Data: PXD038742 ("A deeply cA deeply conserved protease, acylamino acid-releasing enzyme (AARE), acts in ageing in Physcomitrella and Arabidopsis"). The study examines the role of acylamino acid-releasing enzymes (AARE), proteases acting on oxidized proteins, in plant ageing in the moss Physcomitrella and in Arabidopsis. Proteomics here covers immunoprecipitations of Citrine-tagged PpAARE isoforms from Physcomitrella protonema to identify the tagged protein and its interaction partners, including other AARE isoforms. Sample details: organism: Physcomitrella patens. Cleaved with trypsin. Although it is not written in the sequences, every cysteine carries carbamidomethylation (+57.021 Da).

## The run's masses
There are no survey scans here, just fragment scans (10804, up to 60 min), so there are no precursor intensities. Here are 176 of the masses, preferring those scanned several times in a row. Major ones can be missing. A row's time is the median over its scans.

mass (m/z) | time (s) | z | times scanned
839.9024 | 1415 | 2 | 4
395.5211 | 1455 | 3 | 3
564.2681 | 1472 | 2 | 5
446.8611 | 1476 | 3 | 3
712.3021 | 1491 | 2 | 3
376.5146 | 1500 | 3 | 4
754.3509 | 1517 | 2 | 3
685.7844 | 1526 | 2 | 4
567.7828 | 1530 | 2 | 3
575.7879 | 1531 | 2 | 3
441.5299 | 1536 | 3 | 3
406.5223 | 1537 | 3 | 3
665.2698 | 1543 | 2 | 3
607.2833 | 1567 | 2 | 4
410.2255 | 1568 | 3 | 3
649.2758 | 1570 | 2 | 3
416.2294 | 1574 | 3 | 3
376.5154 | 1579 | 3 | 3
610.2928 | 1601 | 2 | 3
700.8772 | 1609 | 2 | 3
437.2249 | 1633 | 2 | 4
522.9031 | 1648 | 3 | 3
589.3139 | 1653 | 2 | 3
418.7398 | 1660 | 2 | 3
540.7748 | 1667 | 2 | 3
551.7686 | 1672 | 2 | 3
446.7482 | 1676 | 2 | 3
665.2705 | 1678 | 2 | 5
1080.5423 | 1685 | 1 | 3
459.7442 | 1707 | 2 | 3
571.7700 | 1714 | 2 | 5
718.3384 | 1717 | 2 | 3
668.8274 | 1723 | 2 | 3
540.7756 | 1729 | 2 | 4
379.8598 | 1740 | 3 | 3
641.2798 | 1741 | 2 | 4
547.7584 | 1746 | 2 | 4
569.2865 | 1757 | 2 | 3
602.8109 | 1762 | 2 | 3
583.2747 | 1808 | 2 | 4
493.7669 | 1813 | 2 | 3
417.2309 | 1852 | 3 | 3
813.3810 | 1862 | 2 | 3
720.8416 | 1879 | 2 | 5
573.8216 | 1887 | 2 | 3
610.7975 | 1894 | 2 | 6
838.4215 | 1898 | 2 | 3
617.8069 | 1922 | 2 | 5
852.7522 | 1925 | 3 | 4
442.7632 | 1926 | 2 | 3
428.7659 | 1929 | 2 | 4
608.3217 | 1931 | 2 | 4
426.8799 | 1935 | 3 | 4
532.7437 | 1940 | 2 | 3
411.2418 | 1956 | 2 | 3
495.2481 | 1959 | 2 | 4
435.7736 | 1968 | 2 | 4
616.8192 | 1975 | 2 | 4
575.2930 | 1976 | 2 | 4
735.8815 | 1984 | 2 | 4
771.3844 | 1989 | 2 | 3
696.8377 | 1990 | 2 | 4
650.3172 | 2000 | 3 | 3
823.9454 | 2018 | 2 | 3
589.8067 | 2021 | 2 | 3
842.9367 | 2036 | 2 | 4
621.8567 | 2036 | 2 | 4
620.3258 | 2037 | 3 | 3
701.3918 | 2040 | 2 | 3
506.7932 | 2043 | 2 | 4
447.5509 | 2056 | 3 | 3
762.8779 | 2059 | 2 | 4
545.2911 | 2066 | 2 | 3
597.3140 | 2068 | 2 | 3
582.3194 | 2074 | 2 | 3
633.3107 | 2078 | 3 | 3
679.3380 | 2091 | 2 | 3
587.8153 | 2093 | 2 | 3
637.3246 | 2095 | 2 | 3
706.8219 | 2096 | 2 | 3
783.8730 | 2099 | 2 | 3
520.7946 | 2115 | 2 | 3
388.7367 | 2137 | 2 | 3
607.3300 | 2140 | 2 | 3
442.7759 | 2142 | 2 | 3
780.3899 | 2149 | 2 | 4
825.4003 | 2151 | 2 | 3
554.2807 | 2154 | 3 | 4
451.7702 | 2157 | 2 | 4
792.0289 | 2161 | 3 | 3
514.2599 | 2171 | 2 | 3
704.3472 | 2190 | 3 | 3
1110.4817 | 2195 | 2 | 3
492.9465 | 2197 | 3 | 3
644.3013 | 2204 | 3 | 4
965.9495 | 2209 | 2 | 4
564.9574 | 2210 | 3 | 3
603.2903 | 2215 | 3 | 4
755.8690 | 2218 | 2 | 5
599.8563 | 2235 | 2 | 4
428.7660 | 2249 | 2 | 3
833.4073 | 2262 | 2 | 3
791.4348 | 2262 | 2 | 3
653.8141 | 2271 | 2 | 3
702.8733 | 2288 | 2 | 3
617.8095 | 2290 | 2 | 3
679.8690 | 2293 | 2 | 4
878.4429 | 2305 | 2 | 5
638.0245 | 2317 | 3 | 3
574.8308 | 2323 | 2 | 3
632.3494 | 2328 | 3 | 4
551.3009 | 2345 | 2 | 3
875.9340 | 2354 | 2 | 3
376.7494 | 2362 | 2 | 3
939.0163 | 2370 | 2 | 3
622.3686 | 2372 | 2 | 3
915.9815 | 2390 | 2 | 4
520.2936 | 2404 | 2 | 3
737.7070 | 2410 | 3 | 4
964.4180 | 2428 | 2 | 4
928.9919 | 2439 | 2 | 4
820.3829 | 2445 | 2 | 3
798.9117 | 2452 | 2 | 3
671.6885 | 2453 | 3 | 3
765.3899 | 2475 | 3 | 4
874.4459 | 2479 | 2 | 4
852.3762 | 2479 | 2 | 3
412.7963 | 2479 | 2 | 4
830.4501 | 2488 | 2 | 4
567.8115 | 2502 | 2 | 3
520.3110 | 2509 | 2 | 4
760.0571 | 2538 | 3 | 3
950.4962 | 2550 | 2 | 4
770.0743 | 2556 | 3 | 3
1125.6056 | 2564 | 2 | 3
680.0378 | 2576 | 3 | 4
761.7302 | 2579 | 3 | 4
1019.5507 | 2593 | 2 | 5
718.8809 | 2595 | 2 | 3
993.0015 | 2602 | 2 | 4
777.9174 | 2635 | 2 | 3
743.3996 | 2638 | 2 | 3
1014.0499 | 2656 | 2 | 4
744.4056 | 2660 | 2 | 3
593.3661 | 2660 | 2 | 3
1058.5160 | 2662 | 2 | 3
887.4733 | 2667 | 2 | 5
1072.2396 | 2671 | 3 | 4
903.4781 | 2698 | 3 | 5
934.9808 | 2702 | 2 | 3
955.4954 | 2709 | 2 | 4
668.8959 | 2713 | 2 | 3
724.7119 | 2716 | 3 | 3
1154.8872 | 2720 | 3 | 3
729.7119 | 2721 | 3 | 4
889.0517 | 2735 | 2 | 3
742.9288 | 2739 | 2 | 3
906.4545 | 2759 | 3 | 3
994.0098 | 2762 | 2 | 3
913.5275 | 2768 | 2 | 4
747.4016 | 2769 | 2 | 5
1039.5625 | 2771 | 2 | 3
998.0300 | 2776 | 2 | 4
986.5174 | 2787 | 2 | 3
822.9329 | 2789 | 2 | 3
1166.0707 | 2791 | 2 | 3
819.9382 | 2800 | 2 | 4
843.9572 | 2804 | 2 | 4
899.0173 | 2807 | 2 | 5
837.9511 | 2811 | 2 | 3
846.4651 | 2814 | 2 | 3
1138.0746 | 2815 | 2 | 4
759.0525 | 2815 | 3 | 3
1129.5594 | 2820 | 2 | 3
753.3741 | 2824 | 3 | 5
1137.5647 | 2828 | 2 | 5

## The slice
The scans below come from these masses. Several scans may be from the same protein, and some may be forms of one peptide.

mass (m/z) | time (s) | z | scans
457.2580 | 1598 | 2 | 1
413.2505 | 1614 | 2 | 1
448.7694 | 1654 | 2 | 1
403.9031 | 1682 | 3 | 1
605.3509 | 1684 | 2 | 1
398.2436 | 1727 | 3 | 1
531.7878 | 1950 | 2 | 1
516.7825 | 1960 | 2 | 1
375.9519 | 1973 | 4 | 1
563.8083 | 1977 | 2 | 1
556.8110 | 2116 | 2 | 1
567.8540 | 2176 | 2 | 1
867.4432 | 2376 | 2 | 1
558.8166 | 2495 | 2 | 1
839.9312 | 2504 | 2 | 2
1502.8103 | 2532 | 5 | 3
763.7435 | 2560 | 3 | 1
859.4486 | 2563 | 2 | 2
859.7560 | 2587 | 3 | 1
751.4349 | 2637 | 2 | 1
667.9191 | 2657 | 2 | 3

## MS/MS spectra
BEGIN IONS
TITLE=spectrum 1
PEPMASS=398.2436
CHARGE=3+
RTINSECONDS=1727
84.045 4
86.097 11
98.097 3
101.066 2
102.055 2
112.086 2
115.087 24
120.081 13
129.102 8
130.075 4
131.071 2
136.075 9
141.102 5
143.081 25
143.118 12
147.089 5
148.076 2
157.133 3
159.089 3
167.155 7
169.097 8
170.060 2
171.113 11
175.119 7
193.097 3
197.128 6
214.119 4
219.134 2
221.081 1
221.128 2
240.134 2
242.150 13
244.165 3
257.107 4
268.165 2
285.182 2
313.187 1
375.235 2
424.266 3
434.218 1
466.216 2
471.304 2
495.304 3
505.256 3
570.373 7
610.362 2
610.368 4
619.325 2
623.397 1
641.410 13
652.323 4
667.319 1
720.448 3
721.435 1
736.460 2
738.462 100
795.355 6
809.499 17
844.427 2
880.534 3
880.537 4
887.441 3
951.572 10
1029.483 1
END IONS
Labelled peaks:
244.165	y2
471.304	y4
570.373	y5
641.410	y6
738.462	y7
809.499	y8
880.537	y9
951.572	y10
143.081	b2
242.150	b3
313.187	b4
129.102	y1-H2O
721.435	y7-NH3
115.087	a2
141.102	int. AP-CO
143.118	int. AV-CO
169.097	int. AP
171.113	int. AV
214.119	int. AAA
240.134	int. AAP
268.165	int. PAV
424.266	int. PAVR
495.304	int. PAVRA
112.086	R-NH3 immonium
Leading candidate: AAVAAAPAVRAPK, confident
From: 60S ribosomal protein L6 (LOC112291453, A0A2K1JGA9, Physcomitrium patens)

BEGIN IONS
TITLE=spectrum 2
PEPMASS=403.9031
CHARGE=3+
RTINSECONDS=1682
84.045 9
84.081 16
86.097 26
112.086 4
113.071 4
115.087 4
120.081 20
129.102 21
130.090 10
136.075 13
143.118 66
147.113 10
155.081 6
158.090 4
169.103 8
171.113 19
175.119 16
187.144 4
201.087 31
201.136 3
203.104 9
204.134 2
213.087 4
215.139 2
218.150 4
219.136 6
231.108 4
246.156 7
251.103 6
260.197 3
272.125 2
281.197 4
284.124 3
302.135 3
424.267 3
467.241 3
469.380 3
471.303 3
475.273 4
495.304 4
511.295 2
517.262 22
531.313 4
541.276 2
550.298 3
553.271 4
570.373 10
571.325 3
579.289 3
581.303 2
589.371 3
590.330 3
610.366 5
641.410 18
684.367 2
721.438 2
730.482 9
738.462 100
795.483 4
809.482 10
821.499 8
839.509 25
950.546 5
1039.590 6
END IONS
Labelled peaks:
147.113	y1
471.303	y4
570.373	y5
641.410	y6
738.462	y7
839.509	y8
1039.590	y10
171.113	b2
129.102	y1-H2O
721.438	y7-NH3
821.499	y8-H2O
950.546	y9-H2O
511.295	y10-H2O²⁺
143.118	a2
201.087	int. AE
284.124	int. AET-H2O
302.135	int. AET
424.267	int. PAVR
495.304	int. PAVRA
84.045	E-H2O immonium
84.081	K-NH3 immonium
112.086	R-NH3 immonium
Leading candidate: AVAETPAVRAPK, confident
From: a variant or close relative of 60S ribosomal protein L6 (LOC112291453, A0A2K1JGA9, Physcomitrium patens)

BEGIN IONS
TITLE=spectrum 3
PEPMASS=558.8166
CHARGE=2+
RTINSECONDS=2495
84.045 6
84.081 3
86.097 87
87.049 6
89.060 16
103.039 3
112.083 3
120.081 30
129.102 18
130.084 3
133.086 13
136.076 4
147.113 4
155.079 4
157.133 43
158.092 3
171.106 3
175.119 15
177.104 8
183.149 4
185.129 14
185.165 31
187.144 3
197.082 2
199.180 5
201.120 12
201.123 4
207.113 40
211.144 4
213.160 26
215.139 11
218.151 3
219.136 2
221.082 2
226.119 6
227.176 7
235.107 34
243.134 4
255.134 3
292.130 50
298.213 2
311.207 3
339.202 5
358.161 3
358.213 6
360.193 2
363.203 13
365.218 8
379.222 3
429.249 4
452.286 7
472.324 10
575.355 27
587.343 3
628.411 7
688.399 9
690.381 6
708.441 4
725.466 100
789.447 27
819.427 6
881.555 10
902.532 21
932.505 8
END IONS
Labelled peaks:
147.113	y1
218.151	y2
365.218	y3
575.355	y5
690.381	y6
819.427	y7
932.505	y8
185.129	b2
298.213	b3
129.102	y1-H2O
130.084	y1-NH3
201.123	y2-NH3
157.133	a2
358.161	int. LED
358.213	int. PLF
429.249	int. PLFA
84.045	E-H2O immonium
84.081	K-NH3 immonium
86.097	L/I immonium
120.081	F immonium
Leading candidate: AILEDPLFAK, confident
From: Uncharacterized protein (LOC112274246, A0A2K1IRE2, Physcomitrium patens)
Likely also present: VLITTDLLAR (2+), giving y1 175.119, b2 213.160, y4 472.324, y6 688.399, y7 789.447, y8 902.532

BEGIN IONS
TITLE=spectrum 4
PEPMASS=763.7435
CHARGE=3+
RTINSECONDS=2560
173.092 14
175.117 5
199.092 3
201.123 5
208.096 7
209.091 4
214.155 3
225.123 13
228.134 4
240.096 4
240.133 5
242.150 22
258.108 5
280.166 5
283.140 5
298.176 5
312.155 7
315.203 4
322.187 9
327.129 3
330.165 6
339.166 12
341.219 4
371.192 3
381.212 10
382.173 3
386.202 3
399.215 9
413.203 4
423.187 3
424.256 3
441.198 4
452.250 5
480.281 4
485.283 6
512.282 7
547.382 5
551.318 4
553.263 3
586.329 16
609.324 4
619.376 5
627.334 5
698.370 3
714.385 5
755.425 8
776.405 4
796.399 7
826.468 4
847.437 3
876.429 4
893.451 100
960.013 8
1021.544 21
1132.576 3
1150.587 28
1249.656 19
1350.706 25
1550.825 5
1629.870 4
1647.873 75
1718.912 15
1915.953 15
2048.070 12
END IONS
Labelled peaks:
175.117	y1
322.187	y2
796.399	y6
893.451	y7
1021.544	y8
1150.587	y9
1249.656	y10
1350.706	y11
1550.825	y13
1647.873	y14
1718.912	y15
960.013	y17²⁺
2048.070	y18
242.150	b2
371.192	b3
876.429	y7-NH3
1132.576	y9-H2O
1629.870	y14-H2O
225.123	b2-NH3
441.198	b4-NH3
214.155	a2
201.123	int. SL
240.096	int. QE-H2O
258.108	int. QE
280.166	int. PSL-H2O
298.176	int. PSL
312.155	int. ESL-H2O
330.165	int. ESL
424.256	int. KPPT
452.250	int. EKPP
627.334	int. PSLTVE
Leading candidate: LQESLAPSLTVEKPPTFEFR, confident
From: Uncharacterized protein (LOC112274246, A0A2K1IRE2, Physcomitrium patens)

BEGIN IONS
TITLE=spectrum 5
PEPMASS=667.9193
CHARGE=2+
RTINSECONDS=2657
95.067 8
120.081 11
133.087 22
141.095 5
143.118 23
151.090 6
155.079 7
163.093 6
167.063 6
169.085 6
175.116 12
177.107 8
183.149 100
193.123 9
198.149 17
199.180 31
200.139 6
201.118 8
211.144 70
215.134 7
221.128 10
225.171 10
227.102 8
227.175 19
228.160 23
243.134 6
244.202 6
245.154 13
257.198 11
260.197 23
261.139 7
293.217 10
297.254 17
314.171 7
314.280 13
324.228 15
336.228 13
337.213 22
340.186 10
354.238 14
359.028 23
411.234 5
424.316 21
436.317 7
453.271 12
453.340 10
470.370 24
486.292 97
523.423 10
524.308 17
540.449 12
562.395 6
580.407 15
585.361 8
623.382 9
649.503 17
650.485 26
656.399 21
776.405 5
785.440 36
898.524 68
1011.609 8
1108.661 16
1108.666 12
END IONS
Labelled peaks:
260.197	y2
486.292	y4
585.361	y5
656.399	y6
785.440	y7
898.524	y8
1011.609	y9
1108.661	y10
227.175	b2
324.228	b3
199.180	a2
314.171	int. IEA
340.186	int. PEL
453.271	int. PIIE
524.308	int. PIIEA
Leading candidate: LIPIIEAVPELK, tentative or LIPLIEAVPELK, tentative
From: 60S ribosomal protein L6 (LOC112291453, A0A2K1JGA9, Physcomitrium patens)

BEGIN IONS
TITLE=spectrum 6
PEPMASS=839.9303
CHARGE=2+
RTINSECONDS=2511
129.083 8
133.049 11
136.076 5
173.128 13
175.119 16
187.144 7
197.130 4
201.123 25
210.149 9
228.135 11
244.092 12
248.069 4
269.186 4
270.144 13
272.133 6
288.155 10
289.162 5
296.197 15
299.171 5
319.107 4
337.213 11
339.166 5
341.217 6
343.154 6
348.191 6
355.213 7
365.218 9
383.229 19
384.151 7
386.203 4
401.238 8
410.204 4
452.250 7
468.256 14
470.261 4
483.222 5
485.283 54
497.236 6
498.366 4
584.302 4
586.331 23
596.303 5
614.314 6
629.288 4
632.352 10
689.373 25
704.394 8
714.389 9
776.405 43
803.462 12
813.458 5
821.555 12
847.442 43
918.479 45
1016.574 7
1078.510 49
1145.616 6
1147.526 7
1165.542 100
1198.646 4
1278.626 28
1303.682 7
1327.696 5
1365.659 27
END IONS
Labelled peaks:
175.119	y1
704.394	y6
803.462	y7
1016.574	y9
1145.616	y10
1303.682	y12
1198.646	y11-H2O
197.130	b2-H2O
187.144	a2
Leading candidate: TLCSAENVVSSLELR picked at isotope +1, leaning
From: Uncharacterized protein (LOC112274246, A0A2K1IRE2, Physcomitrium patens), if the peptide is right

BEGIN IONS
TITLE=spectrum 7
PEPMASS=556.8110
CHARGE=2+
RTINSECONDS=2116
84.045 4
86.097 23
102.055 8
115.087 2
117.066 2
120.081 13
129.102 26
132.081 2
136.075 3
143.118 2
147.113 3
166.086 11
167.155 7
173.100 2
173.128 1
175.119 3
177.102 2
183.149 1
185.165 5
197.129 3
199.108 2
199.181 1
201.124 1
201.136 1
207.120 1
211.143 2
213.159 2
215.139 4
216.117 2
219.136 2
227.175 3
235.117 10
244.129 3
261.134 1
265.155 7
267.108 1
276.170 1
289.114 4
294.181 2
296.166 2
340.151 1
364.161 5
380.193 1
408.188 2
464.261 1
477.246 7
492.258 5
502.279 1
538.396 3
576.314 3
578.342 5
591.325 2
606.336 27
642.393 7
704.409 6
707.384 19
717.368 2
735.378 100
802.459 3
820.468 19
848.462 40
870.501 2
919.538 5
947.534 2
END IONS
Labelled peaks:
166.086	y1
265.155	y2
244.129	b3
606.336	b6
735.378	b7
848.462	b8
947.534	b9
717.368	b7-H2O
117.066	a2
578.342	a6
707.384	a7
820.468	a8
919.538	a9
185.165	int. LV-CO
213.159	int. LV
235.117	int. PH
267.108	int. HE
364.161	int. PHE
380.193	int. HEL
477.246	int. PHEL
492.258	int. KPHE
576.314	int. PHELV
84.045	E-H2O immonium
86.097	L/I immonium
102.055	E immonium
120.081	F immonium
Leading candidate: SGVKPHELVF, fairly confident
From: 60S ribosomal protein L6 (LOC112291453, A0A2K1JGA9, Physcomitrium patens)

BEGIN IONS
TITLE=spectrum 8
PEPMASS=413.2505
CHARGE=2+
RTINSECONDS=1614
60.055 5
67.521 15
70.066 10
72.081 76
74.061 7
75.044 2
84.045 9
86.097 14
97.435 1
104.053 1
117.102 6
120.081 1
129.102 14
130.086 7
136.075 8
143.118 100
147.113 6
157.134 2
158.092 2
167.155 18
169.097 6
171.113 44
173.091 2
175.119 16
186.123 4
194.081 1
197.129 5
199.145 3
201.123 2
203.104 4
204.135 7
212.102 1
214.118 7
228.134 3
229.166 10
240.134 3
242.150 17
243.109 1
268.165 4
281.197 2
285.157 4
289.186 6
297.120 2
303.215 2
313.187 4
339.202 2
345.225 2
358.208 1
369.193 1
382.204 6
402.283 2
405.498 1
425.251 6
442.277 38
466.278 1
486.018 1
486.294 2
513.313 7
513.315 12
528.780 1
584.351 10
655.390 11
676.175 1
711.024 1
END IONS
Against scan 1, this peptide measures about 367.22 Da lighter. Moved by the same mass: that scan's y8 to 442.277 (y4 here), y9 to 513.315 (y5 here), y10 to 584.351 (y6 here).
Labelled peaks:
175.119	y1
345.225	y3
442.277	y4
513.315	y5
584.351	y6
655.390	y7
171.113	b2
242.150	b3
313.187	b4
158.092	y1-NH3
425.251	y4-NH3
143.118	a2
169.097	int. AP
214.118	int. AAA
240.134	int. AAP
268.165	int. PAV
339.202	int. APAV
70.066	P immonium
72.081	V immonium
Leading candidate: AVAAAPAVR, confident
From: 60S ribosomal protein L6 (LOC112291453, A0A2K1JGA9, Physcomitrium patens)

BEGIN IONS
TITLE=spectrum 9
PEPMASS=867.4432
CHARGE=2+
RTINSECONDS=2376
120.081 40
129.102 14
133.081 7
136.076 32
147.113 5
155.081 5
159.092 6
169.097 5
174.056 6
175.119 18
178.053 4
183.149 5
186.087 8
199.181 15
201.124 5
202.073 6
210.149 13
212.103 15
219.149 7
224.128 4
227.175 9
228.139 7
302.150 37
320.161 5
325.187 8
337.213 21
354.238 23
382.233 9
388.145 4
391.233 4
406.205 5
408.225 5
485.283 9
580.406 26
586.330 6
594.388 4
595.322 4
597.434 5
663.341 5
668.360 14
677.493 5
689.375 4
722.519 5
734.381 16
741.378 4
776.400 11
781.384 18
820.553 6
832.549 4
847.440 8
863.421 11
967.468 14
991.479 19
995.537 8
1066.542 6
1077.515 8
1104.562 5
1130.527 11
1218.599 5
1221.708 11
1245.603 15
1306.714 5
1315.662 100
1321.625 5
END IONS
Labelled peaks:
175.119	y1
406.205	y4
663.341	y7
734.381	y8
863.421	y9
991.479	y10
1104.562	y11
1218.599	y12
1315.662	y13
320.161	b3
155.081	b2-H2O
302.150	b3-H2O
325.187	int. PNL
120.081	F immonium
Leading candidate: ATFVPNLQEASGIGSSR, confident
From: a variant or close relative of Uncharacterized protein (LOC112274246, A0A2K1IRE2, Physcomitrium patens)

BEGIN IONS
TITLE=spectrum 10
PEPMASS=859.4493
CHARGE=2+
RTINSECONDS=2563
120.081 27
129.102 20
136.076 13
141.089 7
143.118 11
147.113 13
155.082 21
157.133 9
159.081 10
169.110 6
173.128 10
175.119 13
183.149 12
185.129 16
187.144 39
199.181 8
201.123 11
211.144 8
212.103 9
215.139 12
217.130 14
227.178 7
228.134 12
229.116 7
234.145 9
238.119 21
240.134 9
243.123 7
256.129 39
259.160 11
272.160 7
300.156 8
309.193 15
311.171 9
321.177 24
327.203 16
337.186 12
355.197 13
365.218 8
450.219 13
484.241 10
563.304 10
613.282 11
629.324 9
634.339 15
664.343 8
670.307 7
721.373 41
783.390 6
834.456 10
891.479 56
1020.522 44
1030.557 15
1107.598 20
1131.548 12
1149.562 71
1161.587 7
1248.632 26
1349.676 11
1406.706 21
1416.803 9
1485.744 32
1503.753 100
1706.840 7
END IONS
Labelled peaks:
147.113	y1
234.145	y2
321.177	y3
450.219	y4
563.304	y5
634.339	y6
721.373	y7
834.456	y8
891.479	y9
1020.522	y10
1149.562	y11
1248.632	y12
1349.676	y13
1406.706	y14
1503.753	y15
215.139	b2
129.102	y1-H2O
1131.548	y11-H2O
1485.744	y15-H2O
187.144	a2
155.082	int. PG
157.133	int. AL-CO
173.128	int. TV-CO
183.149	int. LP-CO
185.129	int. AL
201.123	int. TV
211.144	int. LP
229.116	int. VE
238.119	int. PGT-H2O
256.129	int. PGT
272.160	int. ISA
300.156	int. EGI
355.197	int. PGTV
484.241	int. PGTVE
613.282	int. PGTVEE
Leading candidate: TLPGTVEEGISALESSK, confident
From: Uncharacterized protein (LOC112274246, A0A2K1IRE2, Physcomitrium patens)

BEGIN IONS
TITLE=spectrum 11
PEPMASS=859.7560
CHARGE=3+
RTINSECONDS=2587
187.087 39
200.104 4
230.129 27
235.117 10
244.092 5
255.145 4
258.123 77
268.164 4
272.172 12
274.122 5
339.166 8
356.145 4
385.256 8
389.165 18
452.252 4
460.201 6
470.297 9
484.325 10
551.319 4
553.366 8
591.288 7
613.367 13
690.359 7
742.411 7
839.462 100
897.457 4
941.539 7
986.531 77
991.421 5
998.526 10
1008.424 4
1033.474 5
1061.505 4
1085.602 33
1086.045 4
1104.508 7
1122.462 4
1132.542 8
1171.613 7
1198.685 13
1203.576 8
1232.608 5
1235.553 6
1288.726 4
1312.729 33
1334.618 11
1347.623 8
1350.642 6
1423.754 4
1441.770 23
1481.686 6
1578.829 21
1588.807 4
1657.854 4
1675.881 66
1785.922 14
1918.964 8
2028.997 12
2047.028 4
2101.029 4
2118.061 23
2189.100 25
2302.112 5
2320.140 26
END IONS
Labelled peaks:
272.172	y2
385.256	y3
484.325	y4
613.367	y5
742.411	y6
839.462	y7
986.531	y8
1085.602	y9
1198.685	y10
1312.729	y11
1441.770	y12
1578.829	y13
1675.881	y14
1918.964	y16
2047.028	y17
2118.061	y18
2189.100	y19
2320.140	y20
258.123	b2
389.165	b3
460.201	b4
255.145	y2-NH3
1423.754	y12-H2O
1785.922	y15-H2O
2101.029	y18-NH3
1086.045	y19-H2O²⁺
2302.112	y20-H2O
230.129	a2
200.104	int. AQ
235.117	int. PH
244.092	int. QD
274.122	int. MAA
356.145	int. PEE
591.288	int. PHENL
690.359	int. PHENLV
Leading candidate: AWMAAQDQPHENLVFPEEVLPR, confident
From: Photosystem II D2 protein (psbD, Q6YXN8, Physcomitrium patens)

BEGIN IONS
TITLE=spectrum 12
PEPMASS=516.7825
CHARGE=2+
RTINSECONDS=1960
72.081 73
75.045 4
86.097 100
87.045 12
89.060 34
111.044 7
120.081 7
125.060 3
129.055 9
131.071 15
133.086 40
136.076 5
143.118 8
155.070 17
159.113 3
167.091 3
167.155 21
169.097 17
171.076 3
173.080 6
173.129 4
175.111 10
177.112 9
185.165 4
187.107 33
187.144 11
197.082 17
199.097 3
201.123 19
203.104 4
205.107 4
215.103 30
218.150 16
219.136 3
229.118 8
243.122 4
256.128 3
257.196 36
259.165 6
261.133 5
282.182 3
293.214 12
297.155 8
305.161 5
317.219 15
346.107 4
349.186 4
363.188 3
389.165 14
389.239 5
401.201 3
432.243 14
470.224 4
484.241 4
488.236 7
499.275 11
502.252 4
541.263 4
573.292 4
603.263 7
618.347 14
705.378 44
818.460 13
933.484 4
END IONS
Labelled peaks:
218.150	y2
317.219	y3
432.243	y4
618.347	y6
705.378	y7
818.460	y8
933.484	y9
215.103	b2
502.252	b5
201.123	y2-NH3
484.241	b5-H2O
187.107	a2
229.118	int. DI
389.165	int. SSVD
401.201	int. SVDV
72.081	V immonium
86.097	L/I immonium
Leading candidate: VDISSVDVAK, confident
From: 60S ribosomal protein L6 (LOC112291453, A0A2K1JGA9, Physcomitrium patens)

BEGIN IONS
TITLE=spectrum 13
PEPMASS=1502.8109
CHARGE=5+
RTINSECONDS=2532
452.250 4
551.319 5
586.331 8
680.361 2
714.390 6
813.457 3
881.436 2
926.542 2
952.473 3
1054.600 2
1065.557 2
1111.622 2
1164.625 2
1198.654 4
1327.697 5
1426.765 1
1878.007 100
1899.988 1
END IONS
Labelled peaks: no assignments
Leading candidate: none found

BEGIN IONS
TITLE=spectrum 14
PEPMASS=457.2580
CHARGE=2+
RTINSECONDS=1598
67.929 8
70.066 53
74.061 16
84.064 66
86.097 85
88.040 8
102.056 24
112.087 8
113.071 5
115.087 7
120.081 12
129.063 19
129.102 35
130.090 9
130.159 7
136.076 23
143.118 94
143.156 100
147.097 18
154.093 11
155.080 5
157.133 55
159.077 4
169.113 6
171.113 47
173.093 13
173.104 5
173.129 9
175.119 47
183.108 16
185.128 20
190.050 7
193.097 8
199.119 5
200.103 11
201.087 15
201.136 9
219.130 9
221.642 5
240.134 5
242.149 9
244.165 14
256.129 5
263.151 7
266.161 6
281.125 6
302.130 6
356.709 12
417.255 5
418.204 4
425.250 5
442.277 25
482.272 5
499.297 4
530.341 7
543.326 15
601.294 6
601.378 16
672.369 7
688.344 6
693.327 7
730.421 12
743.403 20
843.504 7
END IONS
Against scan 2, this peptide measures about 296.19 Da lighter. The peaks in common include scan 2's b2. Shifted by that mass: that scan's y4 to 175.119 (y1 here), y7 to 442.277 (y4 here), y8 to 543.326 (y5 here), y10 to 743.403 (y7 here).
Labelled peaks:
175.119	y1
442.277	y4
221.642	y4²⁺
543.326	y5
672.369	y6
743.403	y7
171.113	b2
242.149	b3
425.250	y4-NH3
143.118	a2
70.066	P immonium
74.061	T immonium
102.056	E immonium
112.087	R-NH3 immonium
Leading candidate: AVAETPAVR, confident
From: a variant or close relative of 60S ribosomal protein L6 (LOC112291453, A0A2K1JGA9, Physcomitrium patens)
Likely also present: ALEALNKR (2+), giving b2 185.128, y3 417.255, y4 530.341, y5 601.378, y6 730.421, y7 843.504

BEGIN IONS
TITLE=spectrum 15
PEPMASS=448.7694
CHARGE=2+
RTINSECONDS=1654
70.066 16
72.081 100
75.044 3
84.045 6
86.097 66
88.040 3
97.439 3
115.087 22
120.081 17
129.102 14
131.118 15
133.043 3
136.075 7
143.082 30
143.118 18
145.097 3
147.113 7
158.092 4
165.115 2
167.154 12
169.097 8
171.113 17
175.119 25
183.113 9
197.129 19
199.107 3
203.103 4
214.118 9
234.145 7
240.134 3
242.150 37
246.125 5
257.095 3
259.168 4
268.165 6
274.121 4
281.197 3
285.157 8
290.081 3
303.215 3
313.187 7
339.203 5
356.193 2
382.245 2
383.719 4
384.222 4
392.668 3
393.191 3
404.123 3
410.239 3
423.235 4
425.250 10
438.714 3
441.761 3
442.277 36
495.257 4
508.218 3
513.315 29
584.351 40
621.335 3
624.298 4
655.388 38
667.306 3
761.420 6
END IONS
Relative to scan 8, this peptide measures about 71.04 Da heavier. Recurring here: that scan's y1, y4, y5, y6 and y7. Moved by the same mass: scan 8's b2 to 242.150 (b3 here), b3 to 313.187 (b4 here), b4 to 384.222 (b5 here).
Labelled peaks:
175.119	y1
442.277	y4
513.315	y5
584.351	y6
655.388	y7
143.082	b2
242.150	b3
313.187	b4
384.222	b5
158.092	y1-NH3
425.250	y4-NH3
115.087	a2
143.118	int. AV-CO
169.097	int. AP
171.113	int. AV
214.118	int. AAA
240.134	int. AAP
268.165	int. PAV
339.203	int. APAV
70.066	P immonium
72.081	V immonium
Leading candidate: AAVAAAPAVR, confident
From: 60S ribosomal protein L6 (LOC112291453, A0A2K1JGA9, Physcomitrium patens)

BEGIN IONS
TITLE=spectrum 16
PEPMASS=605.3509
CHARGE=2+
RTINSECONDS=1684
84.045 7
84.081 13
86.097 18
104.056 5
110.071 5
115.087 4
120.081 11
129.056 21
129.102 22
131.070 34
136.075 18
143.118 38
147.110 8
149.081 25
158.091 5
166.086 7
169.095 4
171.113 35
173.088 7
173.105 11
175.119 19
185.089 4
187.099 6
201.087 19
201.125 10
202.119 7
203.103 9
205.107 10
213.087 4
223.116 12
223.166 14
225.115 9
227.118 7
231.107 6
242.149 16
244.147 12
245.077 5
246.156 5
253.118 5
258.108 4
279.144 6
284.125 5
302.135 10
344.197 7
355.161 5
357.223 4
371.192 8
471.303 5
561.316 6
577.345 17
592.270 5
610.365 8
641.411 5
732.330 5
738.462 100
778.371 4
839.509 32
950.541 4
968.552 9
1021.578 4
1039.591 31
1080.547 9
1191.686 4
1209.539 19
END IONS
The same neutral mass as scan 2, at another charge and at about the same time. The peaks in common include scan 2's b2, y4, y6, y7, y8 and y10.
Labelled peaks:
471.303	y4
641.411	y6
738.462	y7
839.509	y8
968.552	y9
1039.591	y10
171.113	b2
242.149	b3
371.192	b4
129.102	y1-H2O
950.541	y9-H2O
1021.578	y10-H2O
561.316	y11-NH3²⁺
143.118	a2
284.125	int. AET-H2O
302.135	int. AET
84.045	E-H2O immonium
84.081	K-NH3 immonium
Leading candidate: AVAETPAVRAPK, confident
From: a variant or close relative of 60S ribosomal protein L6 (LOC112291453, A0A2K1JGA9, Physcomitrium patens)

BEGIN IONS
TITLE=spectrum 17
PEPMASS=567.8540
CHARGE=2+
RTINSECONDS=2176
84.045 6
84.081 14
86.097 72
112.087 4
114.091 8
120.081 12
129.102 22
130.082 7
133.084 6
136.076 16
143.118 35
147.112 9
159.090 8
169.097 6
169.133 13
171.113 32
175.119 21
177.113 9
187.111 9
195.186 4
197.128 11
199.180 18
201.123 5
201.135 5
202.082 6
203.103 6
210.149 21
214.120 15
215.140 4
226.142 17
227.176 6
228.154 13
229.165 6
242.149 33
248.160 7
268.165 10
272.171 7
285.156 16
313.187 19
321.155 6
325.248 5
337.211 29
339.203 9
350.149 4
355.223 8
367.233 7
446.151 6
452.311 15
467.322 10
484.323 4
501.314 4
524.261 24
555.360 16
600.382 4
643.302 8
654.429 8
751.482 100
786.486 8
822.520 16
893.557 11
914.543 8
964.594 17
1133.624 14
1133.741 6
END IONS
Labelled peaks:
175.119	y1
272.171	y2
484.323	y4
555.360	y5
654.429	y6
751.482	y7
822.520	y8
893.557	y9
964.594	y10
171.113	b2
242.149	b3
313.187	b4
143.118	a2
169.097	int. AP
169.133	int. PV-CO
197.128	int. PV
214.120	int. AAA
268.165	int. APV
339.203	int. AAPV
367.233	int. PVAV
86.097	L/I immonium
112.087	R-NH3 immonium
Leading candidate: AVAAAPVAVIPR, confident
From: Uncharacterized protein (LOC112274246, A0A2K1IRE2, Physcomitrium patens)
Likely also present: IINSDEIQSVVRPTK (3+), giving y1 147.112, b2 227.176, y2 248.160, y4 501.314, y5 600.382, y7 786.486, y8 914.543

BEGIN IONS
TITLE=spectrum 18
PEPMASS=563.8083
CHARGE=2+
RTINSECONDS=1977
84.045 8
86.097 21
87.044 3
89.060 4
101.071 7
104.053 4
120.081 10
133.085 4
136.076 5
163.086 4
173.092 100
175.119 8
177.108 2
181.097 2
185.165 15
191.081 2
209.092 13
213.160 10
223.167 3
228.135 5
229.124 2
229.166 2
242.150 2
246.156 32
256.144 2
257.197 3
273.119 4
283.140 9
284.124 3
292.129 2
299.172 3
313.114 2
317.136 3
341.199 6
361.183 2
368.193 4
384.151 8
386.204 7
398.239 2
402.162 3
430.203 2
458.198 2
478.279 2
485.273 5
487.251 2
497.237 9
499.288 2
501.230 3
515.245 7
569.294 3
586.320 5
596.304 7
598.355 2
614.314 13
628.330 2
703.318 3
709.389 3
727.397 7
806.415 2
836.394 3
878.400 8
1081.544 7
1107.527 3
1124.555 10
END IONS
Labelled peaks: no assignments
Leading candidate: no peptide assigned

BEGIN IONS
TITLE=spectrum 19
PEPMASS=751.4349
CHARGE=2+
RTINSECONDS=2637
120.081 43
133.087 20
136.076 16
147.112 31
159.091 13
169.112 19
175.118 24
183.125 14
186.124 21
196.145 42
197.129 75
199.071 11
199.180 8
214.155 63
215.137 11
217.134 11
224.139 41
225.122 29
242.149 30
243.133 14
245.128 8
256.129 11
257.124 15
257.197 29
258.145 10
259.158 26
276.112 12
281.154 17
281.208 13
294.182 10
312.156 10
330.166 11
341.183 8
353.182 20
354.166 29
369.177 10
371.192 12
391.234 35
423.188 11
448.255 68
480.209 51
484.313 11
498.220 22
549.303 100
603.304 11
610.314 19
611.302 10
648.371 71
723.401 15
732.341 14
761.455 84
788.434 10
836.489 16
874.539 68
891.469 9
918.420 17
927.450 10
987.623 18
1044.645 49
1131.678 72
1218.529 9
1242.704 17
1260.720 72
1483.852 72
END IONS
Labelled peaks:
147.112	y1
294.182	y2
391.234	y3
448.255	y4
549.303	y5
648.371	y6
761.455	y7
874.539	y8
987.623	y9
1044.645	y10
1131.678	y11
1260.720	y12
242.149	b2
371.192	b3
1242.704	y12-H2O
224.139	b2-H2O
225.122	b2-NH3
353.182	b3-H2O
354.166	b3-NH3
498.220	b5-NH3
610.314	b6-H2O
611.302	b6-NH3
723.401	b7-H2O
836.489	b8-H2O
214.155	a2
215.137	int. LE-CO
217.134	int. PF-CO
243.133	int. LE
245.128	int. PF
256.129	int. TGP
258.145	int. SGL
312.156	int. LES-H2O
330.166	int. LES
120.081	F immonium
Leading candidate: QLESGLLLVTGPFK, confident
From: 60S ribosomal protein L6 (LOC112291453, A0A2K1JGA9, Physcomitrium patens)

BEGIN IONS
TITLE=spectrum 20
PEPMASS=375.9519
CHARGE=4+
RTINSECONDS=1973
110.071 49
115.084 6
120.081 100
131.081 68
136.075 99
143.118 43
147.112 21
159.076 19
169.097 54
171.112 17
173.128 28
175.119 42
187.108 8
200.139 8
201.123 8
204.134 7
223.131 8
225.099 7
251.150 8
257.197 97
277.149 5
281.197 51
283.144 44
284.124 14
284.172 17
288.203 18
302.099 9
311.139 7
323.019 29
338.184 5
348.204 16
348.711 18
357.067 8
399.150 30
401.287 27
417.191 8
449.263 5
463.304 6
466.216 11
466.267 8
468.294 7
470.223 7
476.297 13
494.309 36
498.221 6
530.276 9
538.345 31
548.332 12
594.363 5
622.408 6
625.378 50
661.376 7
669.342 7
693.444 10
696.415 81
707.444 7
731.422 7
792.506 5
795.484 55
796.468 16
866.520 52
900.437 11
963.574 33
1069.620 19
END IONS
Labelled peaks:
147.112	y1
284.172	y2
494.309	y4
622.408	y5
693.444	y6
792.506	y7
311.139	b2
476.297	y4-H2O
669.342	b12-NH3²⁺
283.144	a2
284.124	int. PAD
302.099	int. ADD
348.204	int. PLH
399.150	int. PADD
498.221	int. PADDV
110.071	H immonium
120.081	F immonium
136.075	Y immonium
Leading candidate: FYPADDVAKPLHK, confident
From: 60S ribosomal protein L6 (LOC112291453, A0A2K1JGA9, Physcomitrium patens)

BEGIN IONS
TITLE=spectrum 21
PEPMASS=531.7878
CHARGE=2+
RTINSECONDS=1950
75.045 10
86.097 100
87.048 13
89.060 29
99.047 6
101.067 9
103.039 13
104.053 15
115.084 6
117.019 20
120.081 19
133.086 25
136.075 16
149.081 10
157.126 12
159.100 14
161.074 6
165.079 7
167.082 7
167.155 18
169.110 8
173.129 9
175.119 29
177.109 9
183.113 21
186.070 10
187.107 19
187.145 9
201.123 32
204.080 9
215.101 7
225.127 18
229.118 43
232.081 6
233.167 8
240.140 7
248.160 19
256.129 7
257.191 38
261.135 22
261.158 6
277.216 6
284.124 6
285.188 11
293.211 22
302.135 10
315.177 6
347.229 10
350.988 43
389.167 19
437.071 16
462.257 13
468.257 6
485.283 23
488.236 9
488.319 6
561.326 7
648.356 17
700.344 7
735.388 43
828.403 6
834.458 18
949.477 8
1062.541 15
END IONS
Labelled peaks:
248.160	y2
347.229	y3
462.257	y4
561.326	y5
648.356	y6
735.388	y7
834.458	y8
949.477	y9
229.118	b2
201.123	a2
284.124	int. DVS-H2O
302.135	int. DVS
389.167	int. DVSS
86.097	L/I immonium
Leading candidate: LDVSSVDVTK, confident
From: a variant or close relative of 60S ribosomal protein L6 (LOC112291453, A0A2K1JGA9, Physcomitrium patens)

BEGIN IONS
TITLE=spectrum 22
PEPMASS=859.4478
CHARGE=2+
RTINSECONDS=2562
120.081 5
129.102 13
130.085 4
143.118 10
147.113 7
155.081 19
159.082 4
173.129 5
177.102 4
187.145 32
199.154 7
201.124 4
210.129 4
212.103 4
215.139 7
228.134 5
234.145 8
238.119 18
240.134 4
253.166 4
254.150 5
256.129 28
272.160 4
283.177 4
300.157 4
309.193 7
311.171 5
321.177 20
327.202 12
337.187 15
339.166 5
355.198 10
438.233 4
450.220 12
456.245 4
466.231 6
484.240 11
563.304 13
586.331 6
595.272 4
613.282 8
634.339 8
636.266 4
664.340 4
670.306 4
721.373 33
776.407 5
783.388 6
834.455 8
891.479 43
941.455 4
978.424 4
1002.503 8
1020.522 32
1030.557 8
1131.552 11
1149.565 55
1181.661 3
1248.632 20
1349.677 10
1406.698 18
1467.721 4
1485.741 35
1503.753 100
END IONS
The same precursor as scan 10 and at about the same time. Recurring here: scan 10's y8, y9, y10, y11, y12, y13, y14 and y15.
Labelled peaks:
147.113	y1
234.145	y2
321.177	y3
450.220	y4
563.304	y5
634.339	y6
721.373	y7
834.455	y8
891.479	y9
1020.522	y10
1149.565	y11
1248.632	y12
1349.677	y13
1406.698	y14
1503.753	y15
215.139	b2
129.102	y1-H2O
130.085	y1-NH3
1002.503	y10-H2O
1131.552	y11-H2O
1485.741	y15-H2O
187.145	a2
155.081	int. PG
173.129	int. TV-CO
201.124	int. TV
238.119	int. PGT-H2O
254.150	int. ISA-H2O
256.129	int. PGT
272.160	int. ISA
300.157	int. EGI
355.198	int. PGTV
484.240	int. PGTVE
613.282	int. PGTVEE
Leading candidate: TLPGTVEEGISALESSK, confident
From: Uncharacterized protein (LOC112274246, A0A2K1IRE2, Physcomitrium patens)

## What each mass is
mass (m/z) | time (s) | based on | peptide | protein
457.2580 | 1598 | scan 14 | AVAETPAVR | a variant or close relative of 60S ribosomal protein L6 (A0A2K1JGA9)
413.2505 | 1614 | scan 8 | AVAAAPAVR | 60S ribosomal protein L6 (A0A2K1JGA9)
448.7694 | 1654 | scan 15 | AAVAAAPAVR | 60S ribosomal protein L6 (A0A2K1JGA9)
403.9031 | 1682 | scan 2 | AVAETPAVRAPK | a variant or close relative of 60S ribosomal protein L6 (A0A2K1JGA9)
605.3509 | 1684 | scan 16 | AVAETPAVRAPK | a variant or close relative of 60S ribosomal protein L6 (A0A2K1JGA9)
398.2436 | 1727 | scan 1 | AAVAAAPAVRAPK | 60S ribosomal protein L6 (A0A2K1JGA9)
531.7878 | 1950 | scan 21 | LDVSSVDVTK | a variant or close relative of 60S ribosomal protein L6 (A0A2K1JGA9)
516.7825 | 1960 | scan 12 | VDISSVDVAK | 60S ribosomal protein L6 (A0A2K1JGA9)
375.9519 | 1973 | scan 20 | FYPADDVAKPLHK | 60S ribosomal protein L6 (A0A2K1JGA9)
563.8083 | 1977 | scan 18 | no label | -
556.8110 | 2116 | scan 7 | SGVKPHELVF | 60S ribosomal protein L6 (A0A2K1JGA9)
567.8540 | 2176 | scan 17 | AVAAAPVAVIPR | Uncharacterized protein (A0A2K1IRE2)
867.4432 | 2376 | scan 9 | ATFVPNLQEASGIGSSR | a variant or close relative of Uncharacterized protein (A0A2K1IRE2)
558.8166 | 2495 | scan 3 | AILEDPLFAK | Uncharacterized protein (A0A2K1IRE2)
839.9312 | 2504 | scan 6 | TLCSAENVVSSLELR picked at isotope +1 (uncertain) | Uncharacterized protein (A0A2K1IRE2), if the peptide is right
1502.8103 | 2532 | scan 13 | no label | -
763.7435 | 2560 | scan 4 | LQESLAPSLTVEKPPTFEFR | Uncharacterized protein (A0A2K1IRE2)
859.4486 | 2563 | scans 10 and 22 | TLPGTVEEGISALESSK | Uncharacterized protein (A0A2K1IRE2)
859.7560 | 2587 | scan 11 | AWMAAQDQPHENLVFPEEVLPR | psbD
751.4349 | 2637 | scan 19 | QLESGLLLVTGPFK | 60S ribosomal protein L6 (A0A2K1JGA9)
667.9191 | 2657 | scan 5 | LIPIIEAVPELK (I or L uncertain) | 60S ribosomal protein L6 (A0A2K1JGA9)

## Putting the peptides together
- Scans 1, 2, 5, 7, 8, 12, 14, 15, 16, 19, 20 and 21: 11 peptides of 60S ribosomal protein L6 (LOC112291453, A0A2K1JGA9, Physcomitrium patens) or of its close relatives.
- Scans 3, 4, 9, 10, 17 and 22: 5 peptides of Uncharacterized protein (LOC112274246, A0A2K1IRE2, Physcomitrium patens) or of its close relatives. Scan 6 may belong here too.